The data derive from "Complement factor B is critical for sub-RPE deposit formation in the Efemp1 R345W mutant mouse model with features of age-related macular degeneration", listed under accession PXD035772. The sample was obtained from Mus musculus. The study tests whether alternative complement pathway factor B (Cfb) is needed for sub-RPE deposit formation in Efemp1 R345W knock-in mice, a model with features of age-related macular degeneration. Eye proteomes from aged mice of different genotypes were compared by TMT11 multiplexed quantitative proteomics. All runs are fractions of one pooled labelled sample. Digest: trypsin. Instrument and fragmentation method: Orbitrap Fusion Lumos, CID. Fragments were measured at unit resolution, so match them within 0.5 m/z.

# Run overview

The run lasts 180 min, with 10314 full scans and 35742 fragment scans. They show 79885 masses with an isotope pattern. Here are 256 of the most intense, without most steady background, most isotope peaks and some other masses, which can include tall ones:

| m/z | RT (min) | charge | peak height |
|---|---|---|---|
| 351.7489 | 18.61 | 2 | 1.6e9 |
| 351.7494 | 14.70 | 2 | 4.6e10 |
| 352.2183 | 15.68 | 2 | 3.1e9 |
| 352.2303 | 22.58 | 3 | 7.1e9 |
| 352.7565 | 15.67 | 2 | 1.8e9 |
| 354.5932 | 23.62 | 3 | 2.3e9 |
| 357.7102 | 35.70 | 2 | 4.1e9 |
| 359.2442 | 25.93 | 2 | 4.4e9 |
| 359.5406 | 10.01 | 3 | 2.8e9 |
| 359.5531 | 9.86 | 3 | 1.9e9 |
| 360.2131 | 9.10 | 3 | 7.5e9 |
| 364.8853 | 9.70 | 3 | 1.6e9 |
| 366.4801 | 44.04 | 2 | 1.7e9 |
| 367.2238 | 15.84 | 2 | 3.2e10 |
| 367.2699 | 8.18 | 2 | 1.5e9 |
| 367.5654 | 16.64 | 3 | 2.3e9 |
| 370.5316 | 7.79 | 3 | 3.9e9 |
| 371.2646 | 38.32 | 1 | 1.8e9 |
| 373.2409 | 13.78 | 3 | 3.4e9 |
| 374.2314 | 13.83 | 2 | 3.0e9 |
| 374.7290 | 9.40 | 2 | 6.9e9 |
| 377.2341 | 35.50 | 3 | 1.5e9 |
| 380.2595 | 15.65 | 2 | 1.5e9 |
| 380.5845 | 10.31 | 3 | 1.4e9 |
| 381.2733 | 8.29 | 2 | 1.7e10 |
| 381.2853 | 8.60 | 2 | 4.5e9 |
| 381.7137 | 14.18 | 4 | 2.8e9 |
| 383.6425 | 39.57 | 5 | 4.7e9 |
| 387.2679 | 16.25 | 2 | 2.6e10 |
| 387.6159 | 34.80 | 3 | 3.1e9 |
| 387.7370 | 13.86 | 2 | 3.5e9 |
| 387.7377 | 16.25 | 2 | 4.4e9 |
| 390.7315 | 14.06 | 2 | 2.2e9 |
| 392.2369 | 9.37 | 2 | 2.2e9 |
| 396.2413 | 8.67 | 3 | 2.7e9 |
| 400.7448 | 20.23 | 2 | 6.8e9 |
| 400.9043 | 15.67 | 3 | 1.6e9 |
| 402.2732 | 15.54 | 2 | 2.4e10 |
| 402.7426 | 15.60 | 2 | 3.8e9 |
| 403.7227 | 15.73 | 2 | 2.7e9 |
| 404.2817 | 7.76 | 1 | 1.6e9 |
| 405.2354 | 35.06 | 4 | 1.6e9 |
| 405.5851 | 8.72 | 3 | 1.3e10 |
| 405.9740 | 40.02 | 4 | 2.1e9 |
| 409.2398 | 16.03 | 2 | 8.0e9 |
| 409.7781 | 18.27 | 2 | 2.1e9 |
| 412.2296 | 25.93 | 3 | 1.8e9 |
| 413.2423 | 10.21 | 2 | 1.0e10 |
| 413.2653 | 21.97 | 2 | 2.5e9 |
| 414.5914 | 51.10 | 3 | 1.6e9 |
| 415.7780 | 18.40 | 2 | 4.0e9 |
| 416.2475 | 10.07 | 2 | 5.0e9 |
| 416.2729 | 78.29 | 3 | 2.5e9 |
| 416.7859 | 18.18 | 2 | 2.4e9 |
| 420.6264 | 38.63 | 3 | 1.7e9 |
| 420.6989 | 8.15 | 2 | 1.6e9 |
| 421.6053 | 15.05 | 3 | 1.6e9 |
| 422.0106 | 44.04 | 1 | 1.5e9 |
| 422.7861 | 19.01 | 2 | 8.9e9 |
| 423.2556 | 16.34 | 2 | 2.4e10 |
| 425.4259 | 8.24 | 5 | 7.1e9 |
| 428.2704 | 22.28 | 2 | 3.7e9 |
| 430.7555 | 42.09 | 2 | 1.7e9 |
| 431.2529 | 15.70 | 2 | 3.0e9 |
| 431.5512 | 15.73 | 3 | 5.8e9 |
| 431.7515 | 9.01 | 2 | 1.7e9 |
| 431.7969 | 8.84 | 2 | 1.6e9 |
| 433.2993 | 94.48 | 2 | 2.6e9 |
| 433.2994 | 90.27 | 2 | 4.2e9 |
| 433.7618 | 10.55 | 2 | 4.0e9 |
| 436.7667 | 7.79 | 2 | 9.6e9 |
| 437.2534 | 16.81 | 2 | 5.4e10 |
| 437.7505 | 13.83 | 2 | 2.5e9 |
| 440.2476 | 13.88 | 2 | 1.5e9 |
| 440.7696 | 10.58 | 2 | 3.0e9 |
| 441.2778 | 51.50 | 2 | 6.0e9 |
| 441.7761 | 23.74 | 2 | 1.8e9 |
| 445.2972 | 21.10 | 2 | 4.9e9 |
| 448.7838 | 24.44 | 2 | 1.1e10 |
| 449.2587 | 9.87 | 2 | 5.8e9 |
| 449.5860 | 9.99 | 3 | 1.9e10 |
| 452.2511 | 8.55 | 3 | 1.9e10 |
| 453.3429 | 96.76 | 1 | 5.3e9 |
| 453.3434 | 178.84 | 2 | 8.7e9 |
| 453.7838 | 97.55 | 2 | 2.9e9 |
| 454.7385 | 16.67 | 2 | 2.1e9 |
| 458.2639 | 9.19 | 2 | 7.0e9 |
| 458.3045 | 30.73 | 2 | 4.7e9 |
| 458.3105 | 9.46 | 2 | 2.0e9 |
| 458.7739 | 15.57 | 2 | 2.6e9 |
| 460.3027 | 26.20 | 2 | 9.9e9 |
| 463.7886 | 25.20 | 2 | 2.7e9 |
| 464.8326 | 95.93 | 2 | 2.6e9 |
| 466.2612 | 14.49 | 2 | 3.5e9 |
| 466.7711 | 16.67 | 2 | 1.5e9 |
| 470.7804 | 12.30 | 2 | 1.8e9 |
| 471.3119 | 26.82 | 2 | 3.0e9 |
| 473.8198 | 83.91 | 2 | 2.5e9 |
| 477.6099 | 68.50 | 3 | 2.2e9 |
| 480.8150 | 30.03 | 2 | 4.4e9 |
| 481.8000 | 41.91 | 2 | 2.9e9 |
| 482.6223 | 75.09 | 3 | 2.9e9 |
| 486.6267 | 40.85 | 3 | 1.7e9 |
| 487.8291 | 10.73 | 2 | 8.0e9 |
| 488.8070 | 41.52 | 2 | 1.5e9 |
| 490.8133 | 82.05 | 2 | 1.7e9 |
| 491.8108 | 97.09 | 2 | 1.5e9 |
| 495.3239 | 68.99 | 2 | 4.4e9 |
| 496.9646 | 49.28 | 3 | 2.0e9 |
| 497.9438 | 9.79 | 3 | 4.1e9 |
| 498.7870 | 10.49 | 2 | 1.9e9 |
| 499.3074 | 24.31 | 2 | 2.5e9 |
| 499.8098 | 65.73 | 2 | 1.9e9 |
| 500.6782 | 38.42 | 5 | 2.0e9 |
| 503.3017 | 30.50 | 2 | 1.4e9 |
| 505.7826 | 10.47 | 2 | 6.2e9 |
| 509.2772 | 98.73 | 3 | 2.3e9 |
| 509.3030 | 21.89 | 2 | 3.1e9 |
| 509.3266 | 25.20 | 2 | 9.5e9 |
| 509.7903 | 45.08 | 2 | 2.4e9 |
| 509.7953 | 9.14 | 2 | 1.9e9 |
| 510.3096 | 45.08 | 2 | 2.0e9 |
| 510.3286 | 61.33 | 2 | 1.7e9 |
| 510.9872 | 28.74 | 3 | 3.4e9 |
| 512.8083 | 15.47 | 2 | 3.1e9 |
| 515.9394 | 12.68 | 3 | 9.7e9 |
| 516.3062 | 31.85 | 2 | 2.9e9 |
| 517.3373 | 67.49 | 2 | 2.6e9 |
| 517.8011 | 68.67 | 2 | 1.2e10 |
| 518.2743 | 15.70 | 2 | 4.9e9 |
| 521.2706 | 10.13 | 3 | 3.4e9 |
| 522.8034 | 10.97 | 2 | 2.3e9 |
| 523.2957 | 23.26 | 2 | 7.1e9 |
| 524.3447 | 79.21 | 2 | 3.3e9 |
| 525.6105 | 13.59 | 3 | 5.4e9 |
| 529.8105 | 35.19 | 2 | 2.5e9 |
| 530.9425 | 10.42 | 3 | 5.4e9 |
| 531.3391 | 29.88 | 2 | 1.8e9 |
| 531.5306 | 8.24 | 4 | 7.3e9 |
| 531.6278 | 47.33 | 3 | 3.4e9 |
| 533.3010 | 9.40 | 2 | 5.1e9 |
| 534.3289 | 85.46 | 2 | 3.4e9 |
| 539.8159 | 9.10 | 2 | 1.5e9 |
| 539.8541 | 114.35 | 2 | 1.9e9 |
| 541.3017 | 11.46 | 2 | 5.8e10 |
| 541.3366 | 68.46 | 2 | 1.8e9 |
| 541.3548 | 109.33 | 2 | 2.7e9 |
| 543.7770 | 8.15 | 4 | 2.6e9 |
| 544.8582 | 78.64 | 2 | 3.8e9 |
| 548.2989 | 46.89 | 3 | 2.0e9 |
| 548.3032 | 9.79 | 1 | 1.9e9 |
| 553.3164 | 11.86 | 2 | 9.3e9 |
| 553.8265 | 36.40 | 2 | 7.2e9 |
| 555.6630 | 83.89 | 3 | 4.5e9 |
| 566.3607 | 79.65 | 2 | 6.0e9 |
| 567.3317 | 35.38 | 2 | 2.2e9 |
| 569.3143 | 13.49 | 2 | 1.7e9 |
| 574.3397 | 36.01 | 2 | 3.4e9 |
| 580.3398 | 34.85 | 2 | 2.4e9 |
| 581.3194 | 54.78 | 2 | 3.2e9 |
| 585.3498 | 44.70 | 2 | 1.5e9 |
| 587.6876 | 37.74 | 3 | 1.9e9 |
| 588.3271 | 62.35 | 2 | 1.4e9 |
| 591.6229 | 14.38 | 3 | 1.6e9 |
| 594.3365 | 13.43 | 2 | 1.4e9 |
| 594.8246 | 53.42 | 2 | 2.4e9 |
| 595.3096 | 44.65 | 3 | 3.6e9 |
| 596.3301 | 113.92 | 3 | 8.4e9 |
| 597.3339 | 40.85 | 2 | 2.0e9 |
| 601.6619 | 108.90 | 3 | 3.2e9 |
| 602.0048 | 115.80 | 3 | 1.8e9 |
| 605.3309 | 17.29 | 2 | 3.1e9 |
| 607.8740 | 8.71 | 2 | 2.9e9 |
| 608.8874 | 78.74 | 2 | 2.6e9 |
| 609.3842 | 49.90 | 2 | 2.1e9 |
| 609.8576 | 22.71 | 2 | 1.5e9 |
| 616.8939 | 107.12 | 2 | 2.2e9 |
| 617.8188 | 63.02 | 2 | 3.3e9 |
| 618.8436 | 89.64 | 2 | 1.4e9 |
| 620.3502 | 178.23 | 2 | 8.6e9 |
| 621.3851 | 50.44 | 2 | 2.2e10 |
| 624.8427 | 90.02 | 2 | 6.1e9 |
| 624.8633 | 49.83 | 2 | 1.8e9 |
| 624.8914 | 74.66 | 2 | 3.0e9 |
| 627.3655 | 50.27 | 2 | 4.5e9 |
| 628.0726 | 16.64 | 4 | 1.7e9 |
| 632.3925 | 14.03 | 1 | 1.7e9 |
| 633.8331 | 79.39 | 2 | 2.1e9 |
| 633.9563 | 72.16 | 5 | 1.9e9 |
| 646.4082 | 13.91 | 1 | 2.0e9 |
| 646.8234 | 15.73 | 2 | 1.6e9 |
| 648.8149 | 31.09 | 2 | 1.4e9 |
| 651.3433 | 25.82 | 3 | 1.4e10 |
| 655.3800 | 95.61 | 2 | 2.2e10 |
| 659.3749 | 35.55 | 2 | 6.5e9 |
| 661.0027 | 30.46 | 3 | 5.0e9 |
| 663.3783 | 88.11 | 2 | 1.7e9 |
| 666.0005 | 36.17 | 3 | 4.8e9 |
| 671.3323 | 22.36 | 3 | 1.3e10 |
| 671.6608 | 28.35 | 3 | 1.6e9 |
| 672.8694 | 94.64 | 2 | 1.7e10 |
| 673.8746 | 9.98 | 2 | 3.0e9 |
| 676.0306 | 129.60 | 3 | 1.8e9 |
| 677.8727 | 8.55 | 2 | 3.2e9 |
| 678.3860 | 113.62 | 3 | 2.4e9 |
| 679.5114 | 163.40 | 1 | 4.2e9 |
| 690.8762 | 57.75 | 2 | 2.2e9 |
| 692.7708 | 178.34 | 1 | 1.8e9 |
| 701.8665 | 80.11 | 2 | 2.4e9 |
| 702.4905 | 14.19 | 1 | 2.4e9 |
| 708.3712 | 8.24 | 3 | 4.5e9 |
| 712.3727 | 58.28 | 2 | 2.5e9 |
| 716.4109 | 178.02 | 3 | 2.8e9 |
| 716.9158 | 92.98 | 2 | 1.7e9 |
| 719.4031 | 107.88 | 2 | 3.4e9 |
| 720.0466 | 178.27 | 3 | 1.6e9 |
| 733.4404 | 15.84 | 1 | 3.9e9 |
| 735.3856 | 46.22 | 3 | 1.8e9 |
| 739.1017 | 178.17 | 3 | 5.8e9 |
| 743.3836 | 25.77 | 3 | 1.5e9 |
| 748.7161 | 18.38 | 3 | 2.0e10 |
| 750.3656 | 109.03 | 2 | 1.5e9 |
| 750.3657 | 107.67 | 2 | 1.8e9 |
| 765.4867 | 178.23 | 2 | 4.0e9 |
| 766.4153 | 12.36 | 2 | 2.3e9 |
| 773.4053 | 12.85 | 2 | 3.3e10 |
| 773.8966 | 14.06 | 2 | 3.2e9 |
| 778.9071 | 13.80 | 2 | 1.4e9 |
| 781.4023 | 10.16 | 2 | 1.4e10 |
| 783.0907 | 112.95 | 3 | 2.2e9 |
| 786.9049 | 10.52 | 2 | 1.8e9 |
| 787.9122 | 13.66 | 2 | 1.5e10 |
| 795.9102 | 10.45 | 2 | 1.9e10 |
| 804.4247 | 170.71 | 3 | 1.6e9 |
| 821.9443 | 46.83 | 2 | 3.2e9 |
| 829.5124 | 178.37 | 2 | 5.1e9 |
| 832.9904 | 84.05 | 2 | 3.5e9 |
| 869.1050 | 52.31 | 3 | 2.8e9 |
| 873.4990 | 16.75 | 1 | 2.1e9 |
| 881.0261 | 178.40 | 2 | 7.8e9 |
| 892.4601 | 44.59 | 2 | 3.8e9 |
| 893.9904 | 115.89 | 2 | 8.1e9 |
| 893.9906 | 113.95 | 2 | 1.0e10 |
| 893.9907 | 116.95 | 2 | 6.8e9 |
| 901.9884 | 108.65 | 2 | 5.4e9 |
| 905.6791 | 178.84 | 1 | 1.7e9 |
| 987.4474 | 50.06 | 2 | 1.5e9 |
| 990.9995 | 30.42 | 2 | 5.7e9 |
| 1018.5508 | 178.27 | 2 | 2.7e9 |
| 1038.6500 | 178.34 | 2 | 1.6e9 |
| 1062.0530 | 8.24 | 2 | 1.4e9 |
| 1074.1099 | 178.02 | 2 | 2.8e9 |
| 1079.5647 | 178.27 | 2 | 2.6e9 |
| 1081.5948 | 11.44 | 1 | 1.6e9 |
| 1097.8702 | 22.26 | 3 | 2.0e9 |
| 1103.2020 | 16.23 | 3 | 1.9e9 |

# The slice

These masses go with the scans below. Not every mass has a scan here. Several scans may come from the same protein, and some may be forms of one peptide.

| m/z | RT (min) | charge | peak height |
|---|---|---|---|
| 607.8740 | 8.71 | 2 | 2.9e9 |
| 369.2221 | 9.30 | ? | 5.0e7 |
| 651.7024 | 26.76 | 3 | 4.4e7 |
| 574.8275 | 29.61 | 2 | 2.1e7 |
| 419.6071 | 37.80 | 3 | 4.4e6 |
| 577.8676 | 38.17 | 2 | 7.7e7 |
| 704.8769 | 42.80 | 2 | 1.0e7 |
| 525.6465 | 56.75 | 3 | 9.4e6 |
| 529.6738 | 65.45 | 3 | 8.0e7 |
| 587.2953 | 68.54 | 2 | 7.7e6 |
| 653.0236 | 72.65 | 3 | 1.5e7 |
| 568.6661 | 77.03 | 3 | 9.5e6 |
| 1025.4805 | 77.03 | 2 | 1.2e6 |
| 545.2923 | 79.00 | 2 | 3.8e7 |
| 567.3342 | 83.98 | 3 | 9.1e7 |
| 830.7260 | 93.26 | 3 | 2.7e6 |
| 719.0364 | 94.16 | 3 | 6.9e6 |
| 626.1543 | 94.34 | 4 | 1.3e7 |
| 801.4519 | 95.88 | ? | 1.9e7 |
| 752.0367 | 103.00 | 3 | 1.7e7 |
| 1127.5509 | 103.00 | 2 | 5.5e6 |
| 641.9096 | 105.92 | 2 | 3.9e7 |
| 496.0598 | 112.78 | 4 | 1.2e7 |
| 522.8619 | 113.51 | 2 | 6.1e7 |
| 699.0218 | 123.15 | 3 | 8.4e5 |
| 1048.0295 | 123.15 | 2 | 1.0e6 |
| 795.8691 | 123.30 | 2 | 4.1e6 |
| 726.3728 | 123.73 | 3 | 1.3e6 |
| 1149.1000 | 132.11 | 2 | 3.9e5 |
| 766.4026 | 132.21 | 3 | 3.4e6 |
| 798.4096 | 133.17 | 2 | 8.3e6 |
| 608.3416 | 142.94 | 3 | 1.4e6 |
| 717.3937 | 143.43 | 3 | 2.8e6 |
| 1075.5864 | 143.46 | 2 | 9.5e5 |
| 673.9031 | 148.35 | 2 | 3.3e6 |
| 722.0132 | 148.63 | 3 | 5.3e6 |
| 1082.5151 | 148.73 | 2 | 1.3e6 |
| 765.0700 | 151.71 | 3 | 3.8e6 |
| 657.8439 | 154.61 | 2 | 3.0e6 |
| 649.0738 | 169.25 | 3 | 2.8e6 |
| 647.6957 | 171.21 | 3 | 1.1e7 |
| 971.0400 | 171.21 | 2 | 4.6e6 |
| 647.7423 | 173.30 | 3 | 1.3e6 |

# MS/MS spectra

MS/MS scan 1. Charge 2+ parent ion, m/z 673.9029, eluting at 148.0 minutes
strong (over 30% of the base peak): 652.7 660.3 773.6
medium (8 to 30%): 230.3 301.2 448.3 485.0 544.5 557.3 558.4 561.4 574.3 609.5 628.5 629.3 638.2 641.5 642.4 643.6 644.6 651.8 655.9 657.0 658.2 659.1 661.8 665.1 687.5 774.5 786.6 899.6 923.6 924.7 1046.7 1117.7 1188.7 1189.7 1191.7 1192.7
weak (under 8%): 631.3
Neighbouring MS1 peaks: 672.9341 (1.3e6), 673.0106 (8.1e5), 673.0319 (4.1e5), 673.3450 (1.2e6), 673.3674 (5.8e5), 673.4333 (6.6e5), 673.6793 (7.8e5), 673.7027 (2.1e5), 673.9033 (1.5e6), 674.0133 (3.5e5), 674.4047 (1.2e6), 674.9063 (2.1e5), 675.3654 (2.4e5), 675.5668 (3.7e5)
Putative peptide: (tmt)-AFLVIPNSTR (firm)
Annotated peaks:
301.2	b1
448.3	b2
557.3	y5-NH3
561.4	b3
574.3	y5
642.4	b4-H2O
660.3	b4
665.1	prec-H2O 2+
687.5	y6
773.6	b5
774.5	b5 13C
786.6	y7
899.6	y8
1046.7	y9

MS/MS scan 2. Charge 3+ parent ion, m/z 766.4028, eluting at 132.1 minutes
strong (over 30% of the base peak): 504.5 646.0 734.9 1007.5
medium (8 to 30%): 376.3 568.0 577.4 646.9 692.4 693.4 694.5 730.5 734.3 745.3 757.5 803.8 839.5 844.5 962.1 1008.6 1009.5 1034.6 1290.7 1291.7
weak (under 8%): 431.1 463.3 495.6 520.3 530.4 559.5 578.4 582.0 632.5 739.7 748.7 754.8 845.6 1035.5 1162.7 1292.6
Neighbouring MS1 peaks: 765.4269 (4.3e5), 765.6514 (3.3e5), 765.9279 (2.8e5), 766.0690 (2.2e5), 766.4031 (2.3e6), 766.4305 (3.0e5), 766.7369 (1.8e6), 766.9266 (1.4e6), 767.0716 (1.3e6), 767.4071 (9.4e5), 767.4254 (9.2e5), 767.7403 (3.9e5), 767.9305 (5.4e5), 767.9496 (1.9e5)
Putative peptide: (tmt)-NSVNLSW(kyn)QQPAFDGGSK(tmt) (good)
Annotated peaks:
376.3	y1
431.1	b2
463.3	y2
504.5	y8 2+
520.3	y3
530.4	b3
577.4	y4
578.4	y4 13C
582.0	b8 2+
632.5	y10 2+
646.0	b9 2+
692.4	y5
693.4	y5 13C
757.5	b5
803.8	b12 2+
839.5	y6
844.5	b6
845.6	b6 13C
1007.5	y8
1008.6	y8 13C
1034.6	b7
1035.5	b7 13C
1162.7	b8
1290.7	b9
1291.7	b9 13C

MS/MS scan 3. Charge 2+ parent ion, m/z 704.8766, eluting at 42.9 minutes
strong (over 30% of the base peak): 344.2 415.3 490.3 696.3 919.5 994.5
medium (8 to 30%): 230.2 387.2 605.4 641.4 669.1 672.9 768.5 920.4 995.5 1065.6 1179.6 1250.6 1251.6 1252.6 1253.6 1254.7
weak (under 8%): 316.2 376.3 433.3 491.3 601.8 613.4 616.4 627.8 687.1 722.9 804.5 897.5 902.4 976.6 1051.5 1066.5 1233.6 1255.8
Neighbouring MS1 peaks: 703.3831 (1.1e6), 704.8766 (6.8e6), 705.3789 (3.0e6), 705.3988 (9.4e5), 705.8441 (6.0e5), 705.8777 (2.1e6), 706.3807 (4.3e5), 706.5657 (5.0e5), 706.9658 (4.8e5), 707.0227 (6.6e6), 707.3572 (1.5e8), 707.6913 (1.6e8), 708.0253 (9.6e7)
Putative peptide: (tmt)-NAPEYDGGK(tmt) (firm)
Annotated peaks:
316.2	a1
344.2	b1
376.3	y1
387.2	a2
415.3	b2
433.3	y2
490.3	y3
491.3	y3 13C
605.4	y4
613.4	a4
641.4	b4
696.3	prec-H2O 2+
768.5	y5
804.5	b5
897.5	y6
902.4	b6-NH3
919.5	b6
920.4	b6 13C
994.5	y7
995.5	y7 13C
1065.6	y8
1066.5	y8 13C

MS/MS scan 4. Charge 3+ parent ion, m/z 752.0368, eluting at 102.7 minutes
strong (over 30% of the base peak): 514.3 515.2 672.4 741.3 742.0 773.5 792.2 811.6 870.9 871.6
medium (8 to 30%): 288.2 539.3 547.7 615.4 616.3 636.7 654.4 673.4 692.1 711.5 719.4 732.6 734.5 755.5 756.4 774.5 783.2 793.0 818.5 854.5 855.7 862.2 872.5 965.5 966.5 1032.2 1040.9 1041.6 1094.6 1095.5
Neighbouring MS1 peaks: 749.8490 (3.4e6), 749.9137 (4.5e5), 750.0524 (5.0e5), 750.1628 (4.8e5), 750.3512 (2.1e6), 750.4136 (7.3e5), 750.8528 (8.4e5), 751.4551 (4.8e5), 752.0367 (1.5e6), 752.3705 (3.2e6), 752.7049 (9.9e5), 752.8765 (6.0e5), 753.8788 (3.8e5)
Putative peptide: (tmt)-NGQSTTFEC(cam)QVTGTPEIR (firm)
Annotated peaks:
288.2	y2
514.3	y4
515.2	y4 13C
615.4	y5
654.4	y6-H2O
672.4	y6
673.4	y6 13C
692.1	b10 2+
732.6	b11-H2O 2+
741.3	b11 2+
755.5	y7-H2O
773.5	y7
774.5	y7 13C
792.2	b12 2+
811.6	b13-H2O 2+
818.5	b6
854.5	y8-H2O or y15-H2O 2+
870.9	b14 2+
872.5	y8
965.5	b7
1040.9	b17 2+
1094.6	b8
1095.5	b8 13C

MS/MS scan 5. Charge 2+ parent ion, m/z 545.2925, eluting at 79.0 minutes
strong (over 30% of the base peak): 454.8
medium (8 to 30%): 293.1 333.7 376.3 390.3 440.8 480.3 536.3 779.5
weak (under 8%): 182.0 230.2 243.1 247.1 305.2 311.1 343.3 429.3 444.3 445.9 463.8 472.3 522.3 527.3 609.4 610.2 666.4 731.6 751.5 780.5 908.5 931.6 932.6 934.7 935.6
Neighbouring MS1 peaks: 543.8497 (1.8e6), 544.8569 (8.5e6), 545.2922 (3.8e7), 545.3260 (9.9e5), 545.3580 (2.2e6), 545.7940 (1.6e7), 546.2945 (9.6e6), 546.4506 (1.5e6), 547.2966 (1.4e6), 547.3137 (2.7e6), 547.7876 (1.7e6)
Putative peptide: (tmt)-LHEGIEY (firm)
Annotated peaks:
293.1	y2-H2O
311.1	y2
333.7	b4 2+
390.3	b5 2+
454.8	b6 2+
480.3	b2
536.3	prec-H2O 2+
609.4	b3
666.4	b4
751.5	a5
779.5	b5
780.5	b5 13C
908.5	b6

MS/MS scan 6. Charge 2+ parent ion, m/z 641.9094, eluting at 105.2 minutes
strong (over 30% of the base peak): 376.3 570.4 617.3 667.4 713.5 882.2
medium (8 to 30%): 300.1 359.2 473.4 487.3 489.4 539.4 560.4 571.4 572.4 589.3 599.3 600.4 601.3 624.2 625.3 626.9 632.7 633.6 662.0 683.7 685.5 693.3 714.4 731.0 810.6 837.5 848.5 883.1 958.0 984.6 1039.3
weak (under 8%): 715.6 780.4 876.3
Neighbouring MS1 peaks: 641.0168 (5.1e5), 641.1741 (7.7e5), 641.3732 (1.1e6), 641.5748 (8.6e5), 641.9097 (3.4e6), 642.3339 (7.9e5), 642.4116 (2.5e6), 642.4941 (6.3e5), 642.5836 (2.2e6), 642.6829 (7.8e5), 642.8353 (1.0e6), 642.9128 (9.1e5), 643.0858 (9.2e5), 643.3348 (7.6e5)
Putative peptide: (tmt)-EQLLPPK(tmt) (firm)
Annotated peaks:
359.2	b1
376.3	y1
473.4	y2
487.3	b2
570.4	y3
571.4	y3 13C
600.4	b3
601.3	b3 13C
685.5	a4
713.5	b4
714.4	b4 13C
810.6	b5

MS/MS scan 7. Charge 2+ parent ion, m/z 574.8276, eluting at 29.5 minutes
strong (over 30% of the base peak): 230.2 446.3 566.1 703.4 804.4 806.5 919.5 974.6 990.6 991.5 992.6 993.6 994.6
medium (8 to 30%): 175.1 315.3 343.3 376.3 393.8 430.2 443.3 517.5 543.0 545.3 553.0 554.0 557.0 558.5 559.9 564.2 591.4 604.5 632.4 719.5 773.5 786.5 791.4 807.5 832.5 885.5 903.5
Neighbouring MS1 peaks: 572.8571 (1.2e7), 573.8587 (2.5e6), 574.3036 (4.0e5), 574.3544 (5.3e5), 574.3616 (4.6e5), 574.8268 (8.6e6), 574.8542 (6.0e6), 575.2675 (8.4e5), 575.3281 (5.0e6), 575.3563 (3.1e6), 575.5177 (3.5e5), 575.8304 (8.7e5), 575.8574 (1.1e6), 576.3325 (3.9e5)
Putative peptide: (tmt)-SEVSATVAR (firm)
Annotated peaks:
175.1	y1
446.3	y4 or b2
517.5	a3 or y5
545.3	b3
566.1	prec-H2O 2+
604.5	y6
632.4	b4
703.4	y7
786.5	b6-H2O
804.4	b6
832.5	y8
885.5	b7-H2O
903.5	b7
974.6	b8

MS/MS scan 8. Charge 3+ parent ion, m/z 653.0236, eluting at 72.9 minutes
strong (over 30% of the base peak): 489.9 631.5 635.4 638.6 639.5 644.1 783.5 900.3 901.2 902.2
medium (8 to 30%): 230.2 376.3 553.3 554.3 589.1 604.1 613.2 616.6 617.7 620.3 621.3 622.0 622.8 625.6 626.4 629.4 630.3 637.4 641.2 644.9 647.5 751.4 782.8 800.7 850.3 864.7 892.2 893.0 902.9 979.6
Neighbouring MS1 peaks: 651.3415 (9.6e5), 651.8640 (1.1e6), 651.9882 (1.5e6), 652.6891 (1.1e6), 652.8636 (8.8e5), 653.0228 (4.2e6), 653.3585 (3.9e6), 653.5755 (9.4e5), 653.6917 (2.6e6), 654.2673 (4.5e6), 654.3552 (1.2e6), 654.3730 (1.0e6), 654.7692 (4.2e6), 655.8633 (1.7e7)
Putative peptide: (tmt)-YC(cam)VVVENSTGSRK(tmt) (firm)
Annotated peaks:
376.3	y1
489.9	y7 2+
553.3	b2
604.1	y9 2+
751.4	b4
979.6	b6

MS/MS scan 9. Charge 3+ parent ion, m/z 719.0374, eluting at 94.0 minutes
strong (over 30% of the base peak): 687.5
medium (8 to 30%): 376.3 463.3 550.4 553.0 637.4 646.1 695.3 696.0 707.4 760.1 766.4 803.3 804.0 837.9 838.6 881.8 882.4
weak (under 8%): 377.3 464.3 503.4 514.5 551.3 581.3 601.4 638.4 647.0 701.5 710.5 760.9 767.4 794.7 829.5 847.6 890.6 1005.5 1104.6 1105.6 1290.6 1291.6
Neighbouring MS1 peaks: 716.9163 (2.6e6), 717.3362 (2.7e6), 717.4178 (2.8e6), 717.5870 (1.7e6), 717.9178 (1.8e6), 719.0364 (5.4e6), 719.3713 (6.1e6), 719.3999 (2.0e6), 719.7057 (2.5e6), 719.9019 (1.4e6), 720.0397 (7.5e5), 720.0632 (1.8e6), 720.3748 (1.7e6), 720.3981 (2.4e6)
Putative peptide: (tmt)-TC(cam)VATNEVGEVESSSK(tmt) (firm)
Annotated peaks:
376.3	y1
377.3	y1 13C
463.3	y2
464.3	y2 13C
550.4	y3
551.3	y3 13C
553.0	b8 2+
581.3	b9 2+
637.4	y4
638.4	y4 13C
646.1	b10 2+
695.3	b11 2+
760.1	b12 2+
766.4	y5
767.4	y5 13C
803.3	b13 2+
837.9	b14-H2O 2+
890.6	b15 2+
1005.5	b7
1104.6	b8
1105.6	b8 13C
1290.6	b10
1291.6	b10 13C

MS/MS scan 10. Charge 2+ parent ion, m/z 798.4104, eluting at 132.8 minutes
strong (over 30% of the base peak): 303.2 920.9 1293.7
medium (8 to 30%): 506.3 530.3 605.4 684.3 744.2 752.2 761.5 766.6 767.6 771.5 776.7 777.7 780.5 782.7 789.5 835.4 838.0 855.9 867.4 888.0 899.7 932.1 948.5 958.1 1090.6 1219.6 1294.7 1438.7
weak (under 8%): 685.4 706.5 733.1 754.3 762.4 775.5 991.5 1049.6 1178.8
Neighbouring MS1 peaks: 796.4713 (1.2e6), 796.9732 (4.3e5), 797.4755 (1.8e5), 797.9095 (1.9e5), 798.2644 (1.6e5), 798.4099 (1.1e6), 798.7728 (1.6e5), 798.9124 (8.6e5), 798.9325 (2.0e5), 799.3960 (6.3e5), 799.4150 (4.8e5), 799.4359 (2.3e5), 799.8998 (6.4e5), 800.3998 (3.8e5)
Putative peptide: (tmt)-FEVTELTEDQR (firm)
Annotated peaks:
303.2	y2
506.3	b2
530.3	y4-NH3
605.4	b3
706.5	b4
761.5	y6
762.4	y6 13C
789.5	prec-H2O 2+
835.4	b5
948.5	b6
991.5	y8
1049.6	b7
1090.6	y9
1178.8	b8
1219.6	y10
1293.7	b9
1294.7	b9 13C

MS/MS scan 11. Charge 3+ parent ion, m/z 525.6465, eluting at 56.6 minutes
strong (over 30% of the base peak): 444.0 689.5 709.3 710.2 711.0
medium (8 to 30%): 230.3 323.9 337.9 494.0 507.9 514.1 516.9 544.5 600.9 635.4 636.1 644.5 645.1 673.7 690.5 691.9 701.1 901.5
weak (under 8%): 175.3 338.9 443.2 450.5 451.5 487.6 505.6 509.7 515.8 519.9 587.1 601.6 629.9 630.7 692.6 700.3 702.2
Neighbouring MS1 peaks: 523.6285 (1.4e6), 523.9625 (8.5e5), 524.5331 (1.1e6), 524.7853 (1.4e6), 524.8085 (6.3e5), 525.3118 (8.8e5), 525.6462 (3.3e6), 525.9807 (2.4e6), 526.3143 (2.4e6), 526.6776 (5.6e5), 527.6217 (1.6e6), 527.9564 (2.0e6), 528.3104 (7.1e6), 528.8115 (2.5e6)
Putative peptide: (tmt)-SK(tmt)PDSNLSIR (firm)
Annotated peaks:
175.3	y1
337.9	b2 2+
444.0	b4 2+
451.5	y8 2+
487.6	b5 2+
519.9	prec-H2O 3+
544.5	b6 2+
600.9	b7 2+
629.9	y9 2+
635.4	b8-H2O 2+
644.5	b8 2+
689.5	y6
690.5	y6 13C
691.9	b9-H2O 2+
701.1	b9 2+
901.5	y8

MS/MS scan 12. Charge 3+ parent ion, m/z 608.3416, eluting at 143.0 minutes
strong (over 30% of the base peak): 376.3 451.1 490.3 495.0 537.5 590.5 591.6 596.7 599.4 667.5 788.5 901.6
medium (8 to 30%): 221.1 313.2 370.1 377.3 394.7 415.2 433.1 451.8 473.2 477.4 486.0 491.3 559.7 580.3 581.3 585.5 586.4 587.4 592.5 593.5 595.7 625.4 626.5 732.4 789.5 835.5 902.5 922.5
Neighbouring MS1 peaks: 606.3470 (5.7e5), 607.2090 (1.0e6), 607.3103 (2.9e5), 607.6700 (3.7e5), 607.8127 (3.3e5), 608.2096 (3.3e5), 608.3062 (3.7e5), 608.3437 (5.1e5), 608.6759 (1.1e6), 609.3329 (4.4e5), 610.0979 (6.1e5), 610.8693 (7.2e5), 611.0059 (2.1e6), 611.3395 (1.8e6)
Putative peptide: (tmt)-GQPLYLSCELNK(tmt) (firm)
Annotated peaks:
376.3	y1
377.3	y1 13C
415.2	b2
451.1	b6 2+
486.0	b7-H2O 2+
490.3	y2
491.3	y2 13C
495.0	b7 2+
537.5	b8-H2O 2+
585.5	y3-H2O
586.4	y3-NH3
625.4	b4
626.5	b4 13C
667.5	b10 2+
732.4	y4
788.5	b5
789.5	b5 13C
835.5	y5
901.6	b6
902.5	b6 13C
922.5	y6

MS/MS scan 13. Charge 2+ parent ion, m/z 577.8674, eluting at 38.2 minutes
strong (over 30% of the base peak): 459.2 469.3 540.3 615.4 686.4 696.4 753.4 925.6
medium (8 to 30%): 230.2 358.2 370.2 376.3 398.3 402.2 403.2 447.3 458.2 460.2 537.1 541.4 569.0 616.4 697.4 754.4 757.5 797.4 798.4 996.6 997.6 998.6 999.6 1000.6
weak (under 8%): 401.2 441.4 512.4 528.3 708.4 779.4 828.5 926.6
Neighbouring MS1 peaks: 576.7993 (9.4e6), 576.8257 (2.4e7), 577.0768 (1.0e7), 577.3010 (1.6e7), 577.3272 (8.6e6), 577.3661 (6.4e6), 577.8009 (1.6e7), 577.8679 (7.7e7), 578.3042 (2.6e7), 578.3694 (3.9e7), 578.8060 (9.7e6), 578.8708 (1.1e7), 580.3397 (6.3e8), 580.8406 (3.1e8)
Putative peptide: (tmt)-PAAAPAAK(tmt) (firm)
Annotated peaks:
358.2	y1-H2O
370.2	a2
376.3	y1
398.3	b2
441.4	a3
447.3	y2
469.3	b3
512.4	a4
540.3	b4
541.4	b4 13C
569.0	prec-H2O 2+
615.4	y4
616.4	y4 13C
686.4	y5
708.4	b6
757.5	y6
779.4	b7
828.5	y7

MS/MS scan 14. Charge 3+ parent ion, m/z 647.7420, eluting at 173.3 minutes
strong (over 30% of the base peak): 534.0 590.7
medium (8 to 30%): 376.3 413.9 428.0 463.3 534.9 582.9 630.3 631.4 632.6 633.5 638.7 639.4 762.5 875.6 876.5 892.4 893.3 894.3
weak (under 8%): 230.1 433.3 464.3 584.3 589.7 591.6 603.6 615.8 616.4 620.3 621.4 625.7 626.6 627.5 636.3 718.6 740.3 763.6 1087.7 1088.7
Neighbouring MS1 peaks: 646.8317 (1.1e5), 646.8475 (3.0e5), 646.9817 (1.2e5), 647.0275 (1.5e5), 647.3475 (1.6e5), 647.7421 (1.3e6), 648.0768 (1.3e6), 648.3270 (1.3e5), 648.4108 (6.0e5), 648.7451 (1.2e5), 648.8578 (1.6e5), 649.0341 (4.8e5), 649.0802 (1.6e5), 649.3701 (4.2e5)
Putative peptide: (tmt)-GK(tmt)PIPDIIWSK(tmt) (good)
Annotated peaks:
376.3	y1
428.0	b4 2+
463.3	y2
464.3	y2 13C
534.0	b6 2+
590.7	b7 2+
616.4	a2
627.5	b2-NH3
762.5	y4
763.6	y4 13C
875.6	y5
1087.7	y7
1088.7	y7 13C

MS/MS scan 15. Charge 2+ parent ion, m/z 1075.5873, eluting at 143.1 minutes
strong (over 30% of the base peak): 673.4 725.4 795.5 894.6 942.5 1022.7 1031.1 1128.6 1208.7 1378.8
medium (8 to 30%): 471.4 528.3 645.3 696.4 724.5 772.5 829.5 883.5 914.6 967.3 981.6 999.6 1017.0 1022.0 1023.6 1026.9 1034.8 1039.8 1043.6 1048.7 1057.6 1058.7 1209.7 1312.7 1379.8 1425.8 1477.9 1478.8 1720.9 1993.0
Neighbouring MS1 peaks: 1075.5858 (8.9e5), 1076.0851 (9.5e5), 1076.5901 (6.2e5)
Putative peptide: (tmt)-AENEVGIGEPSLPSRPVVA (firm)
Annotated peaks:
645.3	a4
673.4	b4
725.4	y7
772.5	b5
829.5	b6
883.5	b15 2+
914.6	a7
942.5	b7
981.6	b8-H2O or b17 2+
999.6	b8
1022.7	y10
1023.6	y10 13C
1031.1	b18 2+
1128.6	b9
1208.7	y12
1209.7	y12 13C
1312.7	b11
1378.8	y14
1379.8	y14 13C
1425.8	b12
1477.9	y15
1478.8	y15 13C
1720.9	y17

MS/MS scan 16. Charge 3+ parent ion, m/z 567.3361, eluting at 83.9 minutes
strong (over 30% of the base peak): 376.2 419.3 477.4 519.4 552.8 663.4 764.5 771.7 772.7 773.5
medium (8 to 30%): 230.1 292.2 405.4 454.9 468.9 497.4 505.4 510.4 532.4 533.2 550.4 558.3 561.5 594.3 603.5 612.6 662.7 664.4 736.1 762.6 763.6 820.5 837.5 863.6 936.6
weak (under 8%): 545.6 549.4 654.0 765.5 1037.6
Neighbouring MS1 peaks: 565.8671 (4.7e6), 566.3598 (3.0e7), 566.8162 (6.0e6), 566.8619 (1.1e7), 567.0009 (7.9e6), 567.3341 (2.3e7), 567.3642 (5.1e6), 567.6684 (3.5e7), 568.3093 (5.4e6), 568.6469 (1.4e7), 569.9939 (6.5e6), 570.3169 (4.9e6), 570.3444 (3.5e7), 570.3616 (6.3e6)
Putative peptide: (tmt)-GRPAPEVTWTK(tmt) (firm)
Annotated peaks:
376.2	y1
419.3	b6 2+
468.9	b7 2+
477.4	y2
510.4	b8-H2O 2+
519.4	b8 2+
545.6	y7 2+
561.5	prec-H2O 3+
594.3	b4-NH3
603.5	b9-H2O 2+
612.6	b9 2+
654.0	b10-H2O 2+
662.7	b10 2+
663.4	y3
664.4	y3 13C
764.5	y4
765.5	y4 13C
820.5	b6-NH3
837.5	b6
863.6	y5
936.6	b7
1037.6	b8

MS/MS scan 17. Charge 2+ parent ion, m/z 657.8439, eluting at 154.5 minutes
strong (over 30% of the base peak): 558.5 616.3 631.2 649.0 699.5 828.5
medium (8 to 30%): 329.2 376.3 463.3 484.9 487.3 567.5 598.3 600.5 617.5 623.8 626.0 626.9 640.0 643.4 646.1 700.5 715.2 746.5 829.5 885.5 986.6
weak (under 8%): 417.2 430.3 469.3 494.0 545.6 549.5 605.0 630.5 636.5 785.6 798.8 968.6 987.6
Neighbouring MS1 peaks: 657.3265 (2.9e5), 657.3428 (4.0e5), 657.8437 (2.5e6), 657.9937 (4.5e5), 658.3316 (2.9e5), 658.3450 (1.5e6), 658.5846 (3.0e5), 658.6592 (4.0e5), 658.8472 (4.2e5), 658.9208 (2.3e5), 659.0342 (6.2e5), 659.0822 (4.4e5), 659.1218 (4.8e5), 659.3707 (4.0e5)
Putative peptide: (tmt)-ISGLVEGTM(ox)Y (firm)
Annotated peaks:
329.2	y2
487.3	y4
598.3	y5-H2O
600.5	b4
616.3	y5
617.5	y5 13C
649.0	prec-H2O 2+
699.5	b5
700.5	b5 13C
715.2	y6
828.5	y7 or b6
885.5	b7 or y8
968.6	b8-H2O
986.6	b8
987.6	b8 13C

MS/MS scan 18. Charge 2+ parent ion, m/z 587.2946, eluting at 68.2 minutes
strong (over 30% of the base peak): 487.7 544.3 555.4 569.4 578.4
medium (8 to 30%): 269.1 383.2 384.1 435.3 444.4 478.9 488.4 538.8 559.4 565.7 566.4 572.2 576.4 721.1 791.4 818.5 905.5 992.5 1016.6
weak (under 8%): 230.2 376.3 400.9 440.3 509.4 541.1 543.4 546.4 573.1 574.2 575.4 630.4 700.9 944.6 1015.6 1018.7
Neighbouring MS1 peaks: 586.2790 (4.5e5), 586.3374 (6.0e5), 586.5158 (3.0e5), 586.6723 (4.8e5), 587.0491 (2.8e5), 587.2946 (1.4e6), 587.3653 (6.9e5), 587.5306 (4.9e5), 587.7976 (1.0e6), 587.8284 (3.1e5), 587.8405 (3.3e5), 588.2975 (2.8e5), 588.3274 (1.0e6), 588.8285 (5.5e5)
Putative peptide: (tmt)-ASIESTSSY (good)
Annotated peaks:
269.1	y2
544.3	y5
578.4	prec-H2O 2+
630.4	b4
818.5	b6
905.5	b7
992.5	b8

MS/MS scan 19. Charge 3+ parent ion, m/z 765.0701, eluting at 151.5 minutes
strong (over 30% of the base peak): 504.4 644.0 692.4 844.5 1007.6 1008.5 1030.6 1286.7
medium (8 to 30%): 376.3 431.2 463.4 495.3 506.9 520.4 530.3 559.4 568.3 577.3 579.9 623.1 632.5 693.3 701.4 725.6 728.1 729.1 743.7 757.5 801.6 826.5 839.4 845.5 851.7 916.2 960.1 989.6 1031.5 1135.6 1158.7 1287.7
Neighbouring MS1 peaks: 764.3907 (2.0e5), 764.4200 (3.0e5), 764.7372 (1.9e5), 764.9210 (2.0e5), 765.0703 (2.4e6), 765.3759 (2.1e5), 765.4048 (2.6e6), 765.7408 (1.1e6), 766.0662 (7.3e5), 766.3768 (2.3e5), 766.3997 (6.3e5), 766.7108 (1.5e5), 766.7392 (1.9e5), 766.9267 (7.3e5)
Relative to scan 2, this peptide measures about 4.00 Da lighter. Recurring here: that scan's y2, y3, y4, y5, y6, y8, y8 2+ and y10 2+. Moved by the same mass, divided by the ion's charge: that scan's b7 to 1030.6, b8 to 1158.7, b8 2+ to 579.9, b9 to 1286.7, b9 2+ to 644.0.
Putative peptide: (tmt)-NSVNLSWQQPAFDGGSK(tmt) (firm)
Annotated peaks:
376.3	y1
431.2	b2
463.4	y2
495.3	y8-H2O 2+
504.4	y8 2+
520.4	y3
530.3	b3
559.4	y9-H2O 2+ or y4-H2O
568.3	y9 2+
577.3	y4
579.9	b8 2+
632.5	y10 2+
644.0	b9 2+
692.4	y5
693.3	y5 13C
725.6	y11 2+
728.1	b11 2+
757.5	b5
801.6	b12 2+
826.5	b6-H2O
839.4	y6
844.5	b6
845.5	b6 13C
916.2	b15 2+
1007.6	y8
1008.5	y8 13C
1030.6	b7
1031.5	b7 13C
1135.6	y9
1158.7	b8
1286.7	b9
1287.7	b9 13C

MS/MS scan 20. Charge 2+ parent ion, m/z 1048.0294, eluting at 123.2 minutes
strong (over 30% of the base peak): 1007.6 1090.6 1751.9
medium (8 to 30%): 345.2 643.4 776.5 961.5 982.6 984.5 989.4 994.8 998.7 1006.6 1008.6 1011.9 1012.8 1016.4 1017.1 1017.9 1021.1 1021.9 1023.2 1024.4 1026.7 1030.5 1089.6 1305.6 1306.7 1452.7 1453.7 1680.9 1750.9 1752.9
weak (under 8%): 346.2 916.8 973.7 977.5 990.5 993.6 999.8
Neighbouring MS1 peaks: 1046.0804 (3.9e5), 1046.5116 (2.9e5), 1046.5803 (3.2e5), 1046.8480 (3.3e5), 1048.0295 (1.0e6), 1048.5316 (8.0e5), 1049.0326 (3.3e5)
Putative peptide: (tmt)-N(deam)AAGVFSEPSESTGAITAR (good)
Annotated peaks:
345.2	b1
643.4	b5
776.5	y8 or y15 2+
989.4	b8-NH3
1006.6	b8
1089.6	y11
1305.6	y13
1452.7	y14
1750.9	y18

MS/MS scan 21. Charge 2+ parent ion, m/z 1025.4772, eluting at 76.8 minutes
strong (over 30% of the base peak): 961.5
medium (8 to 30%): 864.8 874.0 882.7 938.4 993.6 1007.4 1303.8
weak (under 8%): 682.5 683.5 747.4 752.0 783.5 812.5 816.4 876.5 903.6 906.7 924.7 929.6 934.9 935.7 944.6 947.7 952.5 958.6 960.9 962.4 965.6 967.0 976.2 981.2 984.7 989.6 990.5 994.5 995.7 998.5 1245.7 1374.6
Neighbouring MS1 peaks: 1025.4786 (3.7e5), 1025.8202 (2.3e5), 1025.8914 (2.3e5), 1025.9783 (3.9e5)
Putative peptide: (tmt)-THTLTVM(ox)TDEQEDEGV (firm)
Annotated peaks:
682.5	b4
783.5	b5
864.8	b13-H2O 2+ or b6-H2O
874.0	b13 2+
882.7	b6
938.4	b14 2+
1245.7	b9
1374.6	b10

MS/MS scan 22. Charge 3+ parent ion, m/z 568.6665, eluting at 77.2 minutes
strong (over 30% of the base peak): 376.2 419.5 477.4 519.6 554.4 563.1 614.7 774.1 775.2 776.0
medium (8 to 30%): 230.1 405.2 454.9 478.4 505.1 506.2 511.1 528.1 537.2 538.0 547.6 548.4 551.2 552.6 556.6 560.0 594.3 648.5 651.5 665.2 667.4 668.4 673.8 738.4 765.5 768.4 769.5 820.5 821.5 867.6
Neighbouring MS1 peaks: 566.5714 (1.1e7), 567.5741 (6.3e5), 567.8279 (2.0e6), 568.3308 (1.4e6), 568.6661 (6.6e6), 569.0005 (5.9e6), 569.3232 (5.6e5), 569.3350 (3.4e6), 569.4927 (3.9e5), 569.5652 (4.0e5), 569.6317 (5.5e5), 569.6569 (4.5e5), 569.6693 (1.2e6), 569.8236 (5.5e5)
Against scan 16, this peptide measures about 3.99 Da heavier. The peaks in common include scan 16's b6 2+, b8 2+, y1 and y2. Shifted by that mass, divided by the ion's charge: scan 16's b9 2+ to 614.7, b10 2+ to 665.2, y3 to 667.4, y4 to 768.4, y5 to 867.6.
Putative peptide: (tmt)-GRPAPEVTW(kyn)TK(tmt) (good)
Annotated peaks:
376.2	y1
419.5	b6 2+
477.4	y2
478.4	y2 13C
519.6	b8 2+
547.6	y7 2+
563.1	prec-H2O 3+
594.3	b4-NH3
614.7	b9 2+
665.2	b10 2+
667.4	y3
668.4	y3 13C
768.4	y4
769.5	y4 13C
867.6	y5

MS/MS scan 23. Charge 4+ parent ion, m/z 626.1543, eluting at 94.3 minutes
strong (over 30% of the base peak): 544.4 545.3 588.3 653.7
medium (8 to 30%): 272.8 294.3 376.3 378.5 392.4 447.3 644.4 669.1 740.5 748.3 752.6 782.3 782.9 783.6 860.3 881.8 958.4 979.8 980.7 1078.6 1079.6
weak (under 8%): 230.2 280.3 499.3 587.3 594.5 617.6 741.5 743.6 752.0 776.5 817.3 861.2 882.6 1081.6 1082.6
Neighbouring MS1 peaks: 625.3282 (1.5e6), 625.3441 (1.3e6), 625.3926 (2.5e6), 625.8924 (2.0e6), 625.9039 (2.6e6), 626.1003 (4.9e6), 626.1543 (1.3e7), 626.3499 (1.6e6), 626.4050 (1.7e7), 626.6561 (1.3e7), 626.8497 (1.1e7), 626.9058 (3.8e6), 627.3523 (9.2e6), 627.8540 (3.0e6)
Putative peptide: (tmt)-K(tmt)PVPVK(tmt)PAQEPVPAK(tmt) (firm)
Annotated peaks:
272.8	y3 2+
294.3	b1 2+
376.3	y1
392.4	b3 2+
447.3	y2
499.3	y7 2+
544.4	y3
545.3	y3 13C
587.3	b1
588.3	b10 3+
653.7	b12 3+
669.1	b6 2+
740.5	y5
741.5	y5 13C
783.6	b3
817.3	b9 2+
860.3	y12 2+
881.8	b10 2+
958.4	y14 2+
979.8	b12 2+ or b5

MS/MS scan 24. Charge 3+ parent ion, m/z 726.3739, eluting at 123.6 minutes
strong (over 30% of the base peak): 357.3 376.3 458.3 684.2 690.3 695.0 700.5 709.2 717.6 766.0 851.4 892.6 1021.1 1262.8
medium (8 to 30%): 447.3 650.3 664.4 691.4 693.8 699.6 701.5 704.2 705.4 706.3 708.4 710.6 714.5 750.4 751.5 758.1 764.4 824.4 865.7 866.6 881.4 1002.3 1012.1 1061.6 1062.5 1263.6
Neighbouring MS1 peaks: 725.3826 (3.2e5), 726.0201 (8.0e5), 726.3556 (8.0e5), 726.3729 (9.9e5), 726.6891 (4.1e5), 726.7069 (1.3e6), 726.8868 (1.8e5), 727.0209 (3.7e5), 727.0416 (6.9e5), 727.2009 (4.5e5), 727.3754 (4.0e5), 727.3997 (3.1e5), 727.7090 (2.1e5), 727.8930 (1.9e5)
Putative peptide: (tmt)-DRPDSDGGSPITGYLIER (firm)
Annotated peaks:
357.3	b4 2+
458.3	b6 2+
714.5	b12 2+
750.4	y6
824.4	b14 2+
851.4	y7
881.4	b15 2+
1002.3	b17 2+
1061.6	y9
1262.8	y12
1263.6	y12 13C

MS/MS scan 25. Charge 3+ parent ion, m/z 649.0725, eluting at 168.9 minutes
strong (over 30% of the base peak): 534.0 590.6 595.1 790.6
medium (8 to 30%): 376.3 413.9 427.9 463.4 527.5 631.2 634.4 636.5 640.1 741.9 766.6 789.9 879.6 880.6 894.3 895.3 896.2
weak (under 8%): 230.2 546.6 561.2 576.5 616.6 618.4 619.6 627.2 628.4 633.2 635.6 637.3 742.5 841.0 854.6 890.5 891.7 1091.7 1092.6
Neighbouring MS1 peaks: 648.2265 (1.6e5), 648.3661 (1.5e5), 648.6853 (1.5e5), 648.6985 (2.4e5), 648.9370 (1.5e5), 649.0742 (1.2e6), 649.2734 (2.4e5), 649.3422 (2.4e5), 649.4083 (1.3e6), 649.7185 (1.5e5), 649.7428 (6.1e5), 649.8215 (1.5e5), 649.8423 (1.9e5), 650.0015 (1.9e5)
Against scan 14, the neutral mass is about 3.99 Da heavier. Shared peaks include scan 14's b4 2+, b6 2+, b7 2+, y1 and y2. Moved by the same mass: scan 14's y4 to 766.6, y5 to 879.6, y7 to 1091.7.
Putative peptide: (tmt)-GK(tmt)PIPDIIW(kyn)SK(tmt) (good)
Annotated peaks:
376.3	y1
427.9	b4 2+
463.4	y2
534.0	b6 2+
546.6	y7 2+
590.6	b7 2+
616.6	a2
636.5	y3-NH3
741.9	b9 2+
766.6	y4
854.6	b4
879.6	y5
880.6	y5 13C
1091.7	y7
1092.6	y7 13C

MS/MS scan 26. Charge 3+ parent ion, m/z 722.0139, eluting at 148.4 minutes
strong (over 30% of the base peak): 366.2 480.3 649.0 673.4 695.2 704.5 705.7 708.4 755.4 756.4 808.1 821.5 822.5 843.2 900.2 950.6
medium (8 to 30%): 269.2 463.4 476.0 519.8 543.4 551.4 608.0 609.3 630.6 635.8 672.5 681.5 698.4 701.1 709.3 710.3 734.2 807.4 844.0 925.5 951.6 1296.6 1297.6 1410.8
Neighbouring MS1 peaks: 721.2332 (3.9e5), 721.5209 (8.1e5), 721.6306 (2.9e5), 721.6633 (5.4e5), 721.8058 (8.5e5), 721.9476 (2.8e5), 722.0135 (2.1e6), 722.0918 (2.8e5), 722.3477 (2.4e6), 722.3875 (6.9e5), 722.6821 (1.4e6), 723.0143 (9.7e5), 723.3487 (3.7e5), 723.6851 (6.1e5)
Putative peptide: (tmt)-DTYVIEC(cam)EGIGM(ox)ANPHL (firm)
Annotated peaks:
269.2	y2
366.2	y3
463.4	y9 2+
476.0	b6 2+
480.3	y4
551.4	y5
608.0	y11 2+
609.3	b3
649.0	b9 2+
672.5	y12 2+
698.4	y6
705.7	b10 2+
708.4	b4
709.3	b4 13C
734.2	b11 2+
755.4	y7
756.4	y7 13C
807.4	b12 2+
821.5	b5
822.5	b5 13C
843.2	b13 2+
900.2	b14 2+
925.5	y9
950.6	b6
951.6	b6 13C
1296.6	b9
1297.6	b9 13C

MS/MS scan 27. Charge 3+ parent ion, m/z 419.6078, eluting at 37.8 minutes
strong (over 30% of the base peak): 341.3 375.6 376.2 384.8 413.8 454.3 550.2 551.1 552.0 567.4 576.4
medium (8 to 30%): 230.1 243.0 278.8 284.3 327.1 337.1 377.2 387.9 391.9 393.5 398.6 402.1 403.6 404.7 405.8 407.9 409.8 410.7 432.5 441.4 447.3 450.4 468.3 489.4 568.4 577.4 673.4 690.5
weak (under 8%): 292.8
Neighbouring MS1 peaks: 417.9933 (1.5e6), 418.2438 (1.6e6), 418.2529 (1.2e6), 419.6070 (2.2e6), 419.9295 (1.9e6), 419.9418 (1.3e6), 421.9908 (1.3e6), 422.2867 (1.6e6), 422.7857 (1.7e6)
Putative peptide: (tmt)-RVVPEAK(tmt) (firm)
Annotated peaks:
292.8	b3 2+
337.1	y4 2+
341.3	b4 2+
376.2	y1
377.2	y1 13C
405.8	b5 2+
413.8	prec-H2O 3+
441.4	b6 2+
447.3	y2
468.3	b2-NH3
576.4	y3
577.4	y3 13C
673.4	y4

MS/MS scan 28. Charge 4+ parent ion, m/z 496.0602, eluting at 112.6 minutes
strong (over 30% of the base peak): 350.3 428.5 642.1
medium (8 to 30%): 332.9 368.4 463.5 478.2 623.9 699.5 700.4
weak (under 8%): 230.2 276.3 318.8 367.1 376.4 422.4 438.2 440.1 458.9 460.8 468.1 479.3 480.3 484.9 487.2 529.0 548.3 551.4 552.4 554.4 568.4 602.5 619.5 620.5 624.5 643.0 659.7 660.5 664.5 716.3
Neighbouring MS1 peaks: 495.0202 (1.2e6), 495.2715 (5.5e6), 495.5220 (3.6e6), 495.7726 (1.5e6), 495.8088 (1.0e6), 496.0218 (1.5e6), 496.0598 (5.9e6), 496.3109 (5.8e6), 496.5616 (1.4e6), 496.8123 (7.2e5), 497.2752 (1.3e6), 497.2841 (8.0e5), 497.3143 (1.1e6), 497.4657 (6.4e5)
Putative peptide: (tmt)-HIAIAW(kyn)K(tmt)PPEK(tmt) (good)
Annotated peaks:
332.9	b4 2+
350.3	y4 2+
368.4	b5 2+
376.4	y1
428.5	b7 3+
463.5	b6 2+
480.3	b2
529.0	y5 2+
551.4	b3
552.4	b3 13C
602.5	y3
623.9	y6 2+
642.1	b7 2+
664.5	b4
699.5	y4
700.4	y4 13C

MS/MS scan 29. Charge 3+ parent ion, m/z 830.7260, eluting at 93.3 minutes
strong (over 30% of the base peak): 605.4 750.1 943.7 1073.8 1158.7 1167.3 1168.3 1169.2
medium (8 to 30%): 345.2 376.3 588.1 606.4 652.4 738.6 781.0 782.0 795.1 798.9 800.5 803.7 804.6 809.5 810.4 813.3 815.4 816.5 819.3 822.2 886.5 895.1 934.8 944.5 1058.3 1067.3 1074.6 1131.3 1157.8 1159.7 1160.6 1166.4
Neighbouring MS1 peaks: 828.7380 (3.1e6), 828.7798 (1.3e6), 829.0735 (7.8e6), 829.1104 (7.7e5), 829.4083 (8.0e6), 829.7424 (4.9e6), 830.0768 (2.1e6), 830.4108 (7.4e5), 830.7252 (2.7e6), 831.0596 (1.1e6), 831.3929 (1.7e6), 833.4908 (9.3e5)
Putative peptide: (tmt)-DSGYYSLTAENSSGSDTQK(tmt) and a sodium ion in place of a proton (+21.982 Da), position not fixed by the fragments (good)
Annotated peaks:
345.2	b1
376.3	y1
588.1	y9 2+
605.4	y3
606.4	y3 13C
652.4	b4 or y10 2+
738.6	y12 2+
795.1	y13 2+
815.4	b5
886.5	y6
943.7	b16 2+
1058.3	b18 2+
1073.8	y18 2+

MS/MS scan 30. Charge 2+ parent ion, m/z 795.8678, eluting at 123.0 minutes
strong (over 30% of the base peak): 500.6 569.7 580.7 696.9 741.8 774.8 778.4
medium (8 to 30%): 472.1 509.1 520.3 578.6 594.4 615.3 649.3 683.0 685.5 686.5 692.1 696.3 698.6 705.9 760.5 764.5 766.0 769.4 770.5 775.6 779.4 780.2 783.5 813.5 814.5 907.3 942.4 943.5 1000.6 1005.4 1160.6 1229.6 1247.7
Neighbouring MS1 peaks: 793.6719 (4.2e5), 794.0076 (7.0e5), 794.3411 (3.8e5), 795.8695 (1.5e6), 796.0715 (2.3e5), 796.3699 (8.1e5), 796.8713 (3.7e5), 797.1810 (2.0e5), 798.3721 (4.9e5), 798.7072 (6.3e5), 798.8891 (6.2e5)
Putative peptide: (tmt)-VDQLQEGC(cam)SYY (tentative)
Annotated peaks:
649.3	y5
685.5	b4
778.4	y6
779.4	y6 13C
813.5	b5
942.4	b6
1229.6	b9-NH3

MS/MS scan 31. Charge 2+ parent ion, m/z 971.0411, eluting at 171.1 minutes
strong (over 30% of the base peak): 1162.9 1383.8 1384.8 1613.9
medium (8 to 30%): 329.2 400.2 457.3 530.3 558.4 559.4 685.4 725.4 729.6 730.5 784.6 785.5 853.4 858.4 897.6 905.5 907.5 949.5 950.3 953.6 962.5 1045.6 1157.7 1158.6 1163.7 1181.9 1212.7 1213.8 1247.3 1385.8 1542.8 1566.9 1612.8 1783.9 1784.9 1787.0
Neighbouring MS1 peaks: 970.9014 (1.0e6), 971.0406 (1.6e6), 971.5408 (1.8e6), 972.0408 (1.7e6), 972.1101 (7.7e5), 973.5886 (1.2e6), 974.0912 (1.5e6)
Putative peptide: (tmt)-VAGTPELSVEW(kyn)YK(tmt) (good)
Annotated peaks:
329.2	b1
400.2	b2
457.3	b3
530.3	a4
558.4	b4
559.4	b4 13C
729.6	y3
730.5	y3 13C
784.6	b6
858.4	y4
897.6	b7
1157.7	y7
1212.7	b10
1383.8	y9
1384.8	b11-H2O
1385.8	b11-H2O 13C
1612.8	y12

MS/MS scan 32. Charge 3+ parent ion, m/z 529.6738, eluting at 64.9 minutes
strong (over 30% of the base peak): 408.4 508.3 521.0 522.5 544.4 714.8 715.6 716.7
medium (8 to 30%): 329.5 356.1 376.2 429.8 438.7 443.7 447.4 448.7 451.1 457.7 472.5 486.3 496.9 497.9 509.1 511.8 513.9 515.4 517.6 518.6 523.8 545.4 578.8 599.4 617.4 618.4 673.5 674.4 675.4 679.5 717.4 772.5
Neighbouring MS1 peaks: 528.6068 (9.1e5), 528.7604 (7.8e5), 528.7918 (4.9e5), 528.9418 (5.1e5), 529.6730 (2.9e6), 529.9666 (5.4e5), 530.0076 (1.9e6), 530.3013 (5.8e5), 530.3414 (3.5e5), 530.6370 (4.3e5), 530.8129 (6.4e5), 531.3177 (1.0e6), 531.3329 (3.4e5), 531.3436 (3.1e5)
Putative peptide: (tmt)-K(tmt)VEVEPAK(tmt) (firm)
Annotated peaks:
376.2	y1
408.4	b3 2+
447.4	y2
522.5	b5 2+
523.8	prec-H2O 3+
544.4	y3
545.4	y3 13C
673.5	y4
772.5	y5

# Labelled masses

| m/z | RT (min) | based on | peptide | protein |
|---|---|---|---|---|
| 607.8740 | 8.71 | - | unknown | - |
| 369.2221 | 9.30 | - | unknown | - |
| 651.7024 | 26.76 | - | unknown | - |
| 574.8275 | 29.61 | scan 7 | (tmt)-SEVSATVAR | Ttn |
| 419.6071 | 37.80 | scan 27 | (tmt)-RVVPEAK(tmt) | Ttn |
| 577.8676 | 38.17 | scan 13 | (tmt)-PAAAPAAK(tmt) | Ttn |
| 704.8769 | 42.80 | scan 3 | (tmt)-NAPEYDGGK(tmt) | Ttn |
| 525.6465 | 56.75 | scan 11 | (tmt)-SK(tmt)PDSNLSIR | Ttn |
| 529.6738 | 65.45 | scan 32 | (tmt)-K(tmt)VEVEPAK(tmt) | Ttn |
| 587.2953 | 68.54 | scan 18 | (tmt)-ASIESTSSY | Ttn |
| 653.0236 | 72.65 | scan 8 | (tmt)-YC(cam)VVVENSTGSRK(tmt) | Ttn |
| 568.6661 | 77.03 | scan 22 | (tmt)-GRPAPEVTW(kyn)TK(tmt) | Ttn |
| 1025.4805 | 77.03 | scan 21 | (tmt)-THTLTVM(ox)TDEQEDEGV | Ttn |
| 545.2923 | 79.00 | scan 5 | (tmt)-LHEGIEY | Ttn |
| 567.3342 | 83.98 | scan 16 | (tmt)-GRPAPEVTWTK(tmt) | Ttn |
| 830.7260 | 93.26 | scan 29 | (tmt)-DSGYYSLTAENSSGSDTQK(tmt), carrying a sodium ion in place of a proton (+21.982 Da) at an undetermined site | Ttn |
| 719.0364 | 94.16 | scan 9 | (tmt)-TC(cam)VATNEVGEVESSSK(tmt) | Ttn |
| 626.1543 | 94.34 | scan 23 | (tmt)-K(tmt)PVPVK(tmt)PAQEPVPAK(tmt) | Ttn |
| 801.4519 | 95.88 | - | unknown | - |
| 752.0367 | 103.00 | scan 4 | (tmt)-NGQSTTFEC(cam)QVTGTPEIR | Ttn |
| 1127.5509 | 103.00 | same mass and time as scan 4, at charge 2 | (tmt)-NGQSTTFEC(cam)QVTGTPEIR | Ttn |
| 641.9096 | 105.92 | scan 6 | (tmt)-EQLLPPK(tmt) | Ttn |
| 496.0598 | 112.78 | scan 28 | (tmt)-HIAIAW(kyn)K(tmt)PPEK(tmt) | Ttn |
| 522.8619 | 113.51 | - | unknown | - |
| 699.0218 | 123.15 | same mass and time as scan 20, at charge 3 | (tmt)-N(deam)AAGVFSEPSESTGAITAR | Ttn |
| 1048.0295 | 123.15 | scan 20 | (tmt)-N(deam)AAGVFSEPSESTGAITAR | Ttn |
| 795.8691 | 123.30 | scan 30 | (tmt)-VDQLQEGC(cam)SYY (uncertain) | Ttn, if the peptide is right |
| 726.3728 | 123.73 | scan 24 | (tmt)-DRPDSDGGSPITGYLIER | Ttn |
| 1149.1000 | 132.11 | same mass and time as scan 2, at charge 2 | (tmt)-NSVNLSW(kyn)QQPAFDGGSK(tmt) | Ttn |
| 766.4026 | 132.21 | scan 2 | (tmt)-NSVNLSW(kyn)QQPAFDGGSK(tmt) | Ttn |
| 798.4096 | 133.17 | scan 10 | (tmt)-FEVTELTEDQR | Ttn |
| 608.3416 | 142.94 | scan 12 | (tmt)-GQPLYLSCELNK(tmt) | Ttn |
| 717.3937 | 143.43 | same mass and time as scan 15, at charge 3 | (tmt)-AENEVGIGEPSLPSRPVVA | Ttn |
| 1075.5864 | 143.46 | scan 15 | (tmt)-AENEVGIGEPSLPSRPVVA | Ttn |
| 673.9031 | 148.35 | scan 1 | (tmt)-AFLVIPNSTR | Ttn |
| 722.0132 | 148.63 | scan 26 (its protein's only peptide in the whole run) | (tmt)-DTYVIEC(cam)EGIGM(ox)ANPHL | RtcA (rests on one peptide) |
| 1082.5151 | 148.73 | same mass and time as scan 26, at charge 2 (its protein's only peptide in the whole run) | (tmt)-DTYVIEC(cam)EGIGM(ox)ANPHL | RtcA (rests on one peptide) |
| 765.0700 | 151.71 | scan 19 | (tmt)-NSVNLSWQQPAFDGGSK(tmt) | Ttn |
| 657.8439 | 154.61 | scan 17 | (tmt)-ISGLVEGTM(ox)Y | Ttn |
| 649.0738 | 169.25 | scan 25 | (tmt)-GK(tmt)PIPDIIW(kyn)SK(tmt) | Ttn |
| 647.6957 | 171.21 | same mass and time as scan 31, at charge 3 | (tmt)-VAGTPELSVEW(kyn)YK(tmt) | Ttn |
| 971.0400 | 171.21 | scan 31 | (tmt)-VAGTPELSVEW(kyn)YK(tmt) | Ttn |
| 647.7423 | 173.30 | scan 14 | (tmt)-GK(tmt)PIPDIIWSK(tmt) | Ttn |

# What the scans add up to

- Scans 1, 2, 3, 4, 5, 6, 7, 8, 9, 10, 11, 12, 13, 14, 15, 16, 17, 18, 19, 20, 21, 22, 23, 24, 25, 27, 28, 29, 31 and 32: 27 peptides of Titin (Ttn, A2ASS6). These scans cover residues 5763-5780, 6615-6627, 9327-9334, 10424-10431, 10665-10679, 10749-10755, 13016-13027, 16089-16099, 18678-18690, 20206-20214, 20261-20279, 20450-20459, 20684-20690, 20754-20772, 20902-20919, 21929-21935, 22591-22601, 23694-23702, 24306-24324, 26522-26532, 27533-27543, 28407-28415, 28571-28587, 30181-30190, 31387-31396, 32376-32391 and 32393-32408 of its 35213 residues. Scan 30 may belong here too.